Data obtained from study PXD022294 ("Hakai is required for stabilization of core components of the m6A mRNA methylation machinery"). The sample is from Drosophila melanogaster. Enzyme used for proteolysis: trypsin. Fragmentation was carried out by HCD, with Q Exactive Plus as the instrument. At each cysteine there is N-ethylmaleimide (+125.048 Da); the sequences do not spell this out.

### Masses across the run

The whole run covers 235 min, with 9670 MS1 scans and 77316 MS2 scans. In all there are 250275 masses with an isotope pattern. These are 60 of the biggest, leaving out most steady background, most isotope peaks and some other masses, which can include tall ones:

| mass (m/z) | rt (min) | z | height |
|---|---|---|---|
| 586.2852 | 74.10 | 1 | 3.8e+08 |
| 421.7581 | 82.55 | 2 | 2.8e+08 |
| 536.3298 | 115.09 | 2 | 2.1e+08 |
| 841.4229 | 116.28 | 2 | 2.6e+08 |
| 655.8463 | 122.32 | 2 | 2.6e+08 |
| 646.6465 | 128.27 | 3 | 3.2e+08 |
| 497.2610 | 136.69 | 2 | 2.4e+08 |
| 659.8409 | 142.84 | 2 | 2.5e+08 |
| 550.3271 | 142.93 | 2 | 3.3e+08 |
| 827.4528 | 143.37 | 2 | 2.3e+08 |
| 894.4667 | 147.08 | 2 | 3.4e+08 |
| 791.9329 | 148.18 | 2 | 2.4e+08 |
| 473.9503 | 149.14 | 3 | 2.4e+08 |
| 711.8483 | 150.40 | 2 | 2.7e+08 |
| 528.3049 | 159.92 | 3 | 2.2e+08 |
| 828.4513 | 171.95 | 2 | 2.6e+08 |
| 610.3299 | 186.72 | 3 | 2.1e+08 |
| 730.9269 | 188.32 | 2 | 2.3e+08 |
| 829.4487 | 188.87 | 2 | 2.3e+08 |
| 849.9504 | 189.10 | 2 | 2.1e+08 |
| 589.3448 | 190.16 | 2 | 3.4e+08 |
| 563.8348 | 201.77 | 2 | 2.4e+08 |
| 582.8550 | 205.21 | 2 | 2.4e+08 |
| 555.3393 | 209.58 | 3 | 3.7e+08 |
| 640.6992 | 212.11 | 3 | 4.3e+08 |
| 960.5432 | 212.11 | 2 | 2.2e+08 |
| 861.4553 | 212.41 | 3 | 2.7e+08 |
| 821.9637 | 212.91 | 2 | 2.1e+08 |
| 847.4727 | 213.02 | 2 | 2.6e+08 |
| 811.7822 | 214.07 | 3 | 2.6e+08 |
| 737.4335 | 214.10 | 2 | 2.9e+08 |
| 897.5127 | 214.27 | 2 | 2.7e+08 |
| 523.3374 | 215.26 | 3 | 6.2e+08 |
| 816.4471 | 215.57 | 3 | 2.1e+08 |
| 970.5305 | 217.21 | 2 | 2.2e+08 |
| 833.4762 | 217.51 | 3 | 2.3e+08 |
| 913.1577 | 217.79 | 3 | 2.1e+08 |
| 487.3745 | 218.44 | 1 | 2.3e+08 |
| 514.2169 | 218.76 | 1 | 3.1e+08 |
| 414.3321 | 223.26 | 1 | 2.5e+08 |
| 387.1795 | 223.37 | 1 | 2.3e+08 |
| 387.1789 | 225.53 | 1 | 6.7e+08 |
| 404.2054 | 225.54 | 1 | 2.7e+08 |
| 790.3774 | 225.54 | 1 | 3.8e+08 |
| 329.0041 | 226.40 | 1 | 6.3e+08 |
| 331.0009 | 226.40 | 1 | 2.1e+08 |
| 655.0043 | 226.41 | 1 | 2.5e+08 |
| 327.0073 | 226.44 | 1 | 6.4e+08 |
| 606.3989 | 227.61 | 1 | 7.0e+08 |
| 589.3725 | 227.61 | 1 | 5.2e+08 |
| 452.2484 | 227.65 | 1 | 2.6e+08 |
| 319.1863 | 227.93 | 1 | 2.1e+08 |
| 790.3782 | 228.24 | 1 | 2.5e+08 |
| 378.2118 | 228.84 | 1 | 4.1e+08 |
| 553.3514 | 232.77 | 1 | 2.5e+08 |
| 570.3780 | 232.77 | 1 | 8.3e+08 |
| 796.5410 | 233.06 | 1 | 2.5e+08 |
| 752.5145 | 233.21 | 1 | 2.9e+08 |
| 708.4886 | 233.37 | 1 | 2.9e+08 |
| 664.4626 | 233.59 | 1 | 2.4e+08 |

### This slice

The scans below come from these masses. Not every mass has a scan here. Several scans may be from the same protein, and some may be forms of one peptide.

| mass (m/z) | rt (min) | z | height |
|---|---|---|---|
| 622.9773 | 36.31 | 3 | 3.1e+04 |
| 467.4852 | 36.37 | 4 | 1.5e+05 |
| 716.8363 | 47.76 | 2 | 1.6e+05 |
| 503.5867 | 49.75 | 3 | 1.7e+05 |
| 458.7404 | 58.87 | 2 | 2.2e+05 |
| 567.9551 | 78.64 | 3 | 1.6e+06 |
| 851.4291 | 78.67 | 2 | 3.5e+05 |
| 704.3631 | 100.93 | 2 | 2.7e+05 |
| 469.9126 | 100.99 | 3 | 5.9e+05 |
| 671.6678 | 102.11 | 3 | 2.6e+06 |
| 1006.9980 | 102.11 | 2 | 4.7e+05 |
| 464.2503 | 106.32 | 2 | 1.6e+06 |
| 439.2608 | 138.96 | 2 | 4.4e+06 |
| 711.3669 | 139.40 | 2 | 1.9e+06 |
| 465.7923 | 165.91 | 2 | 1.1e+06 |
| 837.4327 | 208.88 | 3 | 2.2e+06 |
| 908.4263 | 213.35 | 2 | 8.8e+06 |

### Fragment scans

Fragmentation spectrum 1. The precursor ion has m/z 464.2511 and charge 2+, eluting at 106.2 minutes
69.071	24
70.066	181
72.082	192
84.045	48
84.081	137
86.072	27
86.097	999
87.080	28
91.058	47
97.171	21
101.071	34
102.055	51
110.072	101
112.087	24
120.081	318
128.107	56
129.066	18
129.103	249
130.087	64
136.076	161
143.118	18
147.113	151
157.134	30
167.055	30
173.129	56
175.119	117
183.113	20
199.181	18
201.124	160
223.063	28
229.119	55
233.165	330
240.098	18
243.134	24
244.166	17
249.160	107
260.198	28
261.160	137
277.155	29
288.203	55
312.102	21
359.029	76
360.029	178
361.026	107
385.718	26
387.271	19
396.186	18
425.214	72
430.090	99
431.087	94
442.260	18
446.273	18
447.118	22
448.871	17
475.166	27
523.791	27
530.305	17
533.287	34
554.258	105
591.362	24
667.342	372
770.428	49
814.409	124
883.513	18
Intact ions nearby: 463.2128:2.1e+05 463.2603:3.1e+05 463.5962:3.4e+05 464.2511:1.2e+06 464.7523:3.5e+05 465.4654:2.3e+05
ID: IFLEYSR 0.85 or something unlisted 0.15
Protein: No long nerve cord, isoform C (nolo, Q0E8N3)
Fragment matches: {"86.097": "immonium L/I", "667.342": "y5", "233.165": "a2", "120.081": "immonium F", "136.076": "immonium Y", "261.160": "b2", "814.409": "y6", "175.119": "y1", "554.258": "y4", "425.214": "y3", "102.055": "immonium E", "84.045": "immonium E-18", "243.134": "int LE", "112.087": "immonium R-17"}

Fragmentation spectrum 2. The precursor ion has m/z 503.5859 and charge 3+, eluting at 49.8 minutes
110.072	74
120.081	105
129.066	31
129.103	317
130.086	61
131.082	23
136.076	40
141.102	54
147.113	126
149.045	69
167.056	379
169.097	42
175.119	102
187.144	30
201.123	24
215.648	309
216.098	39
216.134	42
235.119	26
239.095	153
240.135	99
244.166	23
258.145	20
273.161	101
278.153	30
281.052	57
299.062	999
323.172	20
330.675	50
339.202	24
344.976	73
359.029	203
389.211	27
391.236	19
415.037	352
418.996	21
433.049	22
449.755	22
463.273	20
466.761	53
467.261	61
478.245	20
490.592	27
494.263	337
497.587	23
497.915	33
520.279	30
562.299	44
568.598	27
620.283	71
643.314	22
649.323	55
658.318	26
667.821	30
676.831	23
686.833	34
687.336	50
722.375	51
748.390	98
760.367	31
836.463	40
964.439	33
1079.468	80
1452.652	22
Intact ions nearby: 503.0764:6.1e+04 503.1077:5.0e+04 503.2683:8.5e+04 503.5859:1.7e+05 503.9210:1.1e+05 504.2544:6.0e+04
ID: LRYEASEDDVRR 0.99
Protein: LD23875p (Dmel\CG10565, Q9VP77)
Fragment matches: {"215.648": "y3^2", "175.119": "y1", "273.161": "y4^2", "1079.468": "b9", "620.283": "y10^2", "330.675": "y5^2", "562.299": "b4", "136.076": "immonium Y", "497.915": "parent-17^3", "964.439": "b8", "667.821": "b11^2", "497.587": "parent-18^3", "643.314": "y5-17"}

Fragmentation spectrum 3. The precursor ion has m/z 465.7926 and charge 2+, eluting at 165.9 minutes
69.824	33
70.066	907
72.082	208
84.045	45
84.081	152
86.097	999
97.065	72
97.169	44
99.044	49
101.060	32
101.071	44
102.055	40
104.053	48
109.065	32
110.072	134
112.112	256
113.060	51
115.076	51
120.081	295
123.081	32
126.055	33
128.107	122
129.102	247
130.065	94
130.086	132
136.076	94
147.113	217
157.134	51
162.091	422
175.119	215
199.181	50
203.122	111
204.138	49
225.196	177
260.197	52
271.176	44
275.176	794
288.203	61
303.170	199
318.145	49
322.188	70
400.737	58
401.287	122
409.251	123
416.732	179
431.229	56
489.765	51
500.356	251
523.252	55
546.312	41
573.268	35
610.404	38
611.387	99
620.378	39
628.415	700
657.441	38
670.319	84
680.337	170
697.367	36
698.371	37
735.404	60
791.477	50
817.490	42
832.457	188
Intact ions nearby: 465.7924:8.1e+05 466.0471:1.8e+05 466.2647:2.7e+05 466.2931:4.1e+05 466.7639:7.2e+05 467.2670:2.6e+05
ID: LAM[Oxidation]VVLLR 0.70 or something unlisted 0.30
Protein: Uncharacterized protein, isoform C (Dmel\CG6845, Q9W0V0), if the peptide is right
Fragment matches: {"86.097": "immonium L/I", "500.356": "y4", "175.119": "y1", "72.082": "immonium V", "409.251": "y7^2", "401.287": "y3", "288.203": "y2", "400.737": "y7-17^2", "431.229": "b4", "157.134": "a2", "104.053": "immonium M", "271.176": "y2-17", "817.490": "y7"}

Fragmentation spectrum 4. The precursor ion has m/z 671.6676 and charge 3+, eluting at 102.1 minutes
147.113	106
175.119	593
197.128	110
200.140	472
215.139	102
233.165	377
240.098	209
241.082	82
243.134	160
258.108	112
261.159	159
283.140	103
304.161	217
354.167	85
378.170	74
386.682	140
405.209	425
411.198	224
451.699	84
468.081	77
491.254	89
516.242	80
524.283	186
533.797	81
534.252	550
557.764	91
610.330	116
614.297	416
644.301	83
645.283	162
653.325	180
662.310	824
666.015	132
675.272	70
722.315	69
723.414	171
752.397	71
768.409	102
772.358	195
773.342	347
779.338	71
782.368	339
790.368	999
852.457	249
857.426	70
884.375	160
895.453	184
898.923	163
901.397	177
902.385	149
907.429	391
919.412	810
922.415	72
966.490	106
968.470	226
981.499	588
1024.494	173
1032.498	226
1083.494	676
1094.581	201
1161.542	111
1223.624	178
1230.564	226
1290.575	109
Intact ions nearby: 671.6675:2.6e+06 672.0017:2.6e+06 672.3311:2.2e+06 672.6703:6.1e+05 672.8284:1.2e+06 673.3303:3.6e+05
ID: AKPGQQIEELEQQETER 0.99
Protein: No long nerve cord, isoform C (nolo, Q0E8N3)
Fragment matches: {"790.368": "y6", "662.310": "y5", "919.412": "y7", "175.119": "y1", "981.499": "b9", "534.252": "y4", "200.140": "b2", "405.209": "y3", "907.429": "y15^2", "773.342": "y6-17", "852.457": "b8", "1032.498": "y8", "411.198": "int PGQQ", "304.161": "y2", "240.098": "int EQ-18", "1094.581": "b10", "772.358": "y6-18", "524.283": "int PGQQI", "653.325": "int PGQQIE", "1223.624": "b11", "901.397": "y7-18", "723.414": "b7", "898.923": "y15-17^2", "645.283": "y5-17", "243.134": "int IE", "902.385": "y7-17", "386.682": "y6-18^2", "610.330": "b6", "258.108": "int EQ", "1161.542": "y9", "1290.575": "y10", "283.140": "int PGQ", "215.139": "int IE-28", "491.254": "b9^2", "451.699": "y7-17^2", "644.301": "y5-18", "516.242": "y4-18"}
Probable second peptide in the scan: IFDSEQNYSIK (2+), giving y1 147.113, b2 261.159, y6 752.397, y8 968.470, y9 1083.494, y10 1230.564

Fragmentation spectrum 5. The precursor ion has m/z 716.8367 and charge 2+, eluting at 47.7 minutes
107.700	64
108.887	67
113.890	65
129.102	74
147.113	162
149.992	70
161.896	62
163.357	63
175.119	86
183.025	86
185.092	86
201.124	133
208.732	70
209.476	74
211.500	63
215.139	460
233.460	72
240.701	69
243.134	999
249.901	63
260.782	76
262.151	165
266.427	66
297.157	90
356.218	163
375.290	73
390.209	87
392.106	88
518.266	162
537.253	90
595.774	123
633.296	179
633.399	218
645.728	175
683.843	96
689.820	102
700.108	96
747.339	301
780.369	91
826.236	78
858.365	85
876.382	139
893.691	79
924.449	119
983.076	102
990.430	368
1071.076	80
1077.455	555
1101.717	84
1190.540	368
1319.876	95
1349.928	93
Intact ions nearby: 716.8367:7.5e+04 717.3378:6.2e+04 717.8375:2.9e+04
ID: IELSNENDQQSR 0.99
Protein: Eukaryotic initiation factor 4B (eIF4B, Q7PLL3)
Fragment matches: {"243.134": "b2", "1077.455": "y9", "215.139": "a2", "990.430": "y8", "1190.540": "y10", "747.339": "y6", "633.296": "y5", "262.151": "y2", "356.218": "b3", "518.266": "y4", "876.382": "y7", "201.124": "int LS", "595.774": "y10^2", "390.209": "y3", "175.119": "y1", "858.365": "y7-18"}

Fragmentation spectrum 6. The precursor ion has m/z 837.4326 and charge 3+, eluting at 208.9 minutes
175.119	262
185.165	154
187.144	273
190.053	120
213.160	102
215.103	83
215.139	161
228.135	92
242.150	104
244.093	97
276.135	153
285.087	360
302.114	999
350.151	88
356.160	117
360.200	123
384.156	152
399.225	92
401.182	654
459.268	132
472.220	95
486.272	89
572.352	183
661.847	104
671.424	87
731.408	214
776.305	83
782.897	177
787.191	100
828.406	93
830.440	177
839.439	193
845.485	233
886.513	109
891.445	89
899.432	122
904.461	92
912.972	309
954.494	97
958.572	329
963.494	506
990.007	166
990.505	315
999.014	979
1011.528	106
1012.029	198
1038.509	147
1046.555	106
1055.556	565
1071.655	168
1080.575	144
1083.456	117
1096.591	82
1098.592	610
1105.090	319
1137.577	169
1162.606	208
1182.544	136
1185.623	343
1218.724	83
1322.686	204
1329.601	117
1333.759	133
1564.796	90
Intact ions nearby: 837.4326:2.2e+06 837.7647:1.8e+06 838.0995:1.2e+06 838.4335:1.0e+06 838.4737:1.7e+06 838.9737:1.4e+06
ID: WDVIATFINQHSPDNTVLVNAR 0.99
Protein: LD23875p (Dmel\CG10565, Q9VP77)
Fragment matches: {"302.114": "b2", "999.014": "y18^2", "401.182": "b3", "1098.592": "y10", "1055.556": "y19^2", "963.494": "y17^2", "1185.623": "y11", "1105.090": "y20^2", "990.505": "y18-17^2", "912.972": "y16^2", "175.119": "y1", "1162.606": "y21^2", "1322.686": "y12", "839.439": "y15^2", "572.352": "y5", "782.897": "y14^2", "830.440": "y15-18^2", "990.007": "y18-18^2", "185.165": "int VI-28", "1080.575": "y10-18", "459.268": "y4", "360.200": "y3", "886.513": "y8", "1046.555": "y19-18^2", "661.847": "y12^2", "213.160": "int VI", "954.494": "y17-18^2", "399.225": "int DVIA", "228.135": "int IN", "904.461": "y16-17^2", "1564.796": "y14", "671.424": "y6", "215.103": "int DV"}

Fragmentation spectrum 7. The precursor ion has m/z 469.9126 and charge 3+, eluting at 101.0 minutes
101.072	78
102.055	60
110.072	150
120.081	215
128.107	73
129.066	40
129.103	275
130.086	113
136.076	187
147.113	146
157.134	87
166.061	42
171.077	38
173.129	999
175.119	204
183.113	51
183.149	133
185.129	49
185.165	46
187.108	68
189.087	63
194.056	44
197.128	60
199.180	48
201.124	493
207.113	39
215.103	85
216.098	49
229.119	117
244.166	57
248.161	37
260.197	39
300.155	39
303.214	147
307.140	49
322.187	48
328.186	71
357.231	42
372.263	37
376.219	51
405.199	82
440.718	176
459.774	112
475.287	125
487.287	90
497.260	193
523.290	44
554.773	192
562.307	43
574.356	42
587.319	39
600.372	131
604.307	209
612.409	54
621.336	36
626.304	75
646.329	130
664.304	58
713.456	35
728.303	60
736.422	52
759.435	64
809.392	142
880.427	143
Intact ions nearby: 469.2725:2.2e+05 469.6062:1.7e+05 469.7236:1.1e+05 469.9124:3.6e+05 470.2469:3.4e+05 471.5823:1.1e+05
ID: SLVDLAYNNDKR 0.99
Protein: LD23875p (Dmel\CG10565, Q9VP77)
Fragment matches: {"173.129": "a2", "201.124": "b2", "604.307": "y10^2", "175.119": "y1", "497.260": "y8^2", "554.773": "y9^2", "136.076": "immonium Y", "440.718": "y7^2", "303.214": "y2", "880.427": "y7", "809.392": "y6", "646.329": "y5", "229.119": "int DL", "157.134": "int LA-28", "215.103": "int VD", "405.199": "y6^2", "328.186": "int LVD", "187.108": "int VD-28", "183.113": "b2-18", "185.129": "int LA", "300.155": "int DLA"}

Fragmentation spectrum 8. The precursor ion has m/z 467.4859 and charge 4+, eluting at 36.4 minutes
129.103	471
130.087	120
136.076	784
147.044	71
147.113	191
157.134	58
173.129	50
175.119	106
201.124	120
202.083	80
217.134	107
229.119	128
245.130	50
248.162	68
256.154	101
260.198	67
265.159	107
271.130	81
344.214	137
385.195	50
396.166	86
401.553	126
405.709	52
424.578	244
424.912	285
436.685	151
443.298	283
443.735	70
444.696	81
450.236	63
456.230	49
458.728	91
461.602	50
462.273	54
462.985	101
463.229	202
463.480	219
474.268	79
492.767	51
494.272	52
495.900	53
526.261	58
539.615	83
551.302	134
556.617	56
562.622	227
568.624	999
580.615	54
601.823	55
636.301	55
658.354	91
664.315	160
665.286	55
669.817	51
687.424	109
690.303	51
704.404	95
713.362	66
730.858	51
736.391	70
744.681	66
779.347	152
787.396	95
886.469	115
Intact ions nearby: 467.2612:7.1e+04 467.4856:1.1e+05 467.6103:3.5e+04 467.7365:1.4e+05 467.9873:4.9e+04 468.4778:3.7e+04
ID: YSREETSKVEEERPK 0.99
Protein: Eukaryotic initiation factor 4B (eIF4B, Q7PLL3)
Fragment matches: {"568.624": "y14^3", "136.076": "immonium Y", "129.103": "y1-18", "463.480": "parent-17^4 M+1", "463.229": "parent-17^4", "147.113": "y1", "551.302": "y9^2", "229.119": "int VE", "401.553": "y10^3", "130.087": "y1-17", "201.124": "int VE-28", "886.469": "y7", "265.159": "y4^2", "462.985": "parent-18^4", "256.154": "y4-18^2", "787.396": "y6", "658.354": "y5", "539.615": "y13^3", "443.735": "y7^2", "665.286": "b5", "601.823": "y10^2", "669.817": "b11^2", "730.858": "y12^2", "385.195": "y6-18^2"}

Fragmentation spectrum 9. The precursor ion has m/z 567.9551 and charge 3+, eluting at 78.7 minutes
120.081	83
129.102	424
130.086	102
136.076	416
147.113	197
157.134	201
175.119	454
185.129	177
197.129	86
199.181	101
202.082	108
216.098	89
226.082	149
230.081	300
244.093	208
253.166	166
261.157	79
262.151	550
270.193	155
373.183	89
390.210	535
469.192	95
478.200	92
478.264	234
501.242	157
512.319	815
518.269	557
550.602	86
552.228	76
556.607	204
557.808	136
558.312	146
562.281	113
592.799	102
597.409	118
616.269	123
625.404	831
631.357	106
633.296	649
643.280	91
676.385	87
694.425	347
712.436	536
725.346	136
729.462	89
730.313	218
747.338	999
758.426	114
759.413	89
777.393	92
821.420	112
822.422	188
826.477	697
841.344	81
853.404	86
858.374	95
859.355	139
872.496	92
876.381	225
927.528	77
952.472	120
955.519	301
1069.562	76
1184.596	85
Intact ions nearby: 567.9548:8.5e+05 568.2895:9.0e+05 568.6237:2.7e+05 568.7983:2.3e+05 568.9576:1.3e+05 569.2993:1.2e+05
Compared with scan 5, the neutral mass is about 269.18 Da heavier. Shared peaks include that scan's y1, y2, y3, y4, y5, y6 and y7. Shifted by that mass: that scan's b2 to 512.319 (b4 here), b3 to 625.404 (b5 here).
ID: IRIELSNENDQQSR 0.99
Protein: Eukaryotic initiation factor 4B (eIF4B, Q7PLL3)
Fragment matches: {"747.338": "y6", "625.404": "b5", "512.319": "b4", "826.477": "b7", "633.296": "y5", "518.269": "y4", "262.151": "y2", "712.436": "b6", "390.210": "y3", "175.119": "y1", "694.425": "b6-18", "955.519": "b8", "478.264": "b8^2", "876.381": "y7", "730.313": "y6-17", "244.093": "int NE", "253.166": "b2-17", "501.242": "y4-17", "270.193": "b2", "226.082": "int NE-18", "859.355": "y7-17", "616.269": "y5-17", "597.409": "a5", "562.281": "parent-17^3", "202.082": "int SN", "592.799": "b10^2", "858.374": "y7-18", "216.098": "int QS", "373.183": "y3-17", "1184.596": "b10", "927.528": "a8", "1069.562": "b9"}

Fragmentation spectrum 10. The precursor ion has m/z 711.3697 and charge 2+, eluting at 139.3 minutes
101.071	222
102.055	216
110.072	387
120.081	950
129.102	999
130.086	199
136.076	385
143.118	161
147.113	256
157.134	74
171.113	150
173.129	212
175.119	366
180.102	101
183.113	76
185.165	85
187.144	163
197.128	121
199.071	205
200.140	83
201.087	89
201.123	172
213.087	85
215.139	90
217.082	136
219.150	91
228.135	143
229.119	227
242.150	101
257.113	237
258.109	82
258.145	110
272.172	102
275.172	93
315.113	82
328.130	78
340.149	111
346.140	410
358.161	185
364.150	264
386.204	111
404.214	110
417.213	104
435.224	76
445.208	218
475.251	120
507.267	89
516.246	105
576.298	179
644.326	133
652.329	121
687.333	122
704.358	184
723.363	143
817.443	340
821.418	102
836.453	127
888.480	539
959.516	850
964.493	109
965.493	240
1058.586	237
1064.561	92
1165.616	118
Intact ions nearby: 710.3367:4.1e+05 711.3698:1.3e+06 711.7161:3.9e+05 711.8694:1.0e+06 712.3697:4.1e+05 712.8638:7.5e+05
ID: ESFVAALQTAEQK 0.99
Protein: LD23875p (Dmel\CG10565, Q9VP77)
Fragment matches: {"129.102": "y1-18", "120.081": "immonium F", "959.516": "y9", "888.480": "y8", "346.140": "b3-18", "817.443": "y7", "364.150": "b3", "147.113": "y1", "1058.586": "y10", "101.071": "immonium Q", "445.208": "b4-18", "102.055": "a1", "199.071": "b2-18", "130.086": "y1-17", "704.358": "y6", "576.298": "y5", "143.118": "int VA-28", "171.113": "int VA", "217.082": "b2", "687.333": "y6-17", "475.251": "y4", "386.204": "y3-18", "404.214": "y3", "258.145": "y2-17", "516.246": "b5-18", "242.150": "int LQ", "275.172": "y2", "201.087": "int AE", "258.109": "int EQ"}

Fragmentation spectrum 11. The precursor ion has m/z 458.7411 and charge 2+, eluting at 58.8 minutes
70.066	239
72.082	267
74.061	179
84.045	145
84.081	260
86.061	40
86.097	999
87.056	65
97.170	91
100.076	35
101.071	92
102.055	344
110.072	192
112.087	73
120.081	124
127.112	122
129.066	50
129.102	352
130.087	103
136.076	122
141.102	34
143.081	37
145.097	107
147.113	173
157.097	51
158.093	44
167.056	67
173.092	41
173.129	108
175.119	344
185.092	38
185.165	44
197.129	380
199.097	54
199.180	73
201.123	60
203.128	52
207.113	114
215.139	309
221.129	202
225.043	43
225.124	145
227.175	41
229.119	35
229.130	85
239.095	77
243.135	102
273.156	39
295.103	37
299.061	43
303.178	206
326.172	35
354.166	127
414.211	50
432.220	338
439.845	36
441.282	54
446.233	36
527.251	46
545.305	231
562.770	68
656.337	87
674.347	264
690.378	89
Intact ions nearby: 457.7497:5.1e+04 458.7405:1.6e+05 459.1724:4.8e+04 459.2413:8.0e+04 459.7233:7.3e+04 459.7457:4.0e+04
ID: ELEIEQR 0.98
Protein: Eukaryotic initiation factor 4B (eIF4B, Q7PLL3)
Fragment matches: {"86.097": "immonium L/I", "102.055": "a1", "175.119": "y1", "432.220": "y3", "215.139": "a2", "674.347": "y5", "545.305": "y4", "303.178": "y2", "225.124": "b2-18", "84.045": "immonium E-18", "354.166": "b3-18", "243.135": "b2", "101.071": "immonium Q", "656.337": "y5-18", "112.087": "immonium R-17", "414.211": "y3-18", "158.093": "y1-17", "273.156": "y4^2"}

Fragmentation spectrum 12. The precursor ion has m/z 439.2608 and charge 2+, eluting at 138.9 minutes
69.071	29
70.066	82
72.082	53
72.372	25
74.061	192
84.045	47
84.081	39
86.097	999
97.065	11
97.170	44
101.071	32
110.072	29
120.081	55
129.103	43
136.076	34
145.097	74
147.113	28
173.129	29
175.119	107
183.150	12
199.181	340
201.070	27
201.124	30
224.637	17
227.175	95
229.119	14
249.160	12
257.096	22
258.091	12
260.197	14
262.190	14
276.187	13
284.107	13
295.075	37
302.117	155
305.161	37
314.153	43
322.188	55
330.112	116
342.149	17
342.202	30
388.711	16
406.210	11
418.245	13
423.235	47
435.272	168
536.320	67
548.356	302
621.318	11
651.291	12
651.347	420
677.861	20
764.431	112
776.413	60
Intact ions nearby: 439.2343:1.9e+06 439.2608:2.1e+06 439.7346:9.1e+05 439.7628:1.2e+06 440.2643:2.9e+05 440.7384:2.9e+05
ID: ILDITFR 0.99
Protein: No long nerve cord, isoform C (nolo, Q0E8N3)
Fragment matches: {"86.097": "immonium L/I", "651.347": "y5", "199.181": "a2", "74.061": "immonium T", "764.431": "y6", "175.119": "y1", "227.175": "b2", "536.320": "y4", "120.081": "immonium F", "322.188": "y2", "423.235": "y3", "305.161": "y2-17", "201.124": "int LD-28", "342.202": "b3", "229.119": "int LD", "406.210": "y3-17"}

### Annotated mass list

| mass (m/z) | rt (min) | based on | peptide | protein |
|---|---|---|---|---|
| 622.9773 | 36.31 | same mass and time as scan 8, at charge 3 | YSREETSKVEEERPK | eIF4B |
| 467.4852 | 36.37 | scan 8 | YSREETSKVEEERPK | eIF4B |
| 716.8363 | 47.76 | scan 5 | IELSNENDQQSR | eIF4B |
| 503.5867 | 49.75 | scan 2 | LRYEASEDDVRR | LD23875p (Q9VP77) |
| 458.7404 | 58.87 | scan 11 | ELEIEQR | eIF4B |
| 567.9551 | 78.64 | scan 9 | IRIELSNENDQQSR | eIF4B |
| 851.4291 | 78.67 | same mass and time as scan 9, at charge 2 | IRIELSNENDQQSR | eIF4B |
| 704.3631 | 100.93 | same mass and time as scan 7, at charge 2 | SLVDLAYNNDKR | LD23875p (Q9VP77) |
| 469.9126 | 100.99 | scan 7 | SLVDLAYNNDKR | LD23875p (Q9VP77) |
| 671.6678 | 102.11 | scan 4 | AKPGQQIEELEQQETER | nolo |
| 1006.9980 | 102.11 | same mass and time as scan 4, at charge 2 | AKPGQQIEELEQQETER | nolo |
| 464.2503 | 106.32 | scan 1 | IFLEYSR | nolo |
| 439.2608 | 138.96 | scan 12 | ILDITFR | nolo |
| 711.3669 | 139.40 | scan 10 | ESFVAALQTAEQK | LD23875p (Q9VP77) |
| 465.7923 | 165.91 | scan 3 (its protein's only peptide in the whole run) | LAM[Oxidation]VVLLR (uncertain) | Uncharacterized protein, isoform C (Q9W0V0), if the peptide is right (rests on one peptide) |
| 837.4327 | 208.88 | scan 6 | WDVIATFINQHSPDNTVLVNAR | LD23875p (Q9VP77) |
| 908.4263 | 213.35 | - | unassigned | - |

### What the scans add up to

- Scans 1, 4 and 12: 3 peptides of No long nerve cord, isoform C (nolo, Q0E8N3). These scans cover residues 567-573, 887-893 and 915-931 of its 1394 residues.
- Scans 2, 6, 7 and 10: 4 peptides of LD23875p (Dmel\CG10565, Q9VP77). These scans cover residues 86-97, 255-266, 388-400 and 458-479 of its 646 residues.
- Scans 5, 8, 9 and 11: 4 peptides of Eukaryotic initiation factor 4B (eIF4B, Q7PLL3). These scans cover residues 150-163, 261-275 and 327-333 of its 459 residues.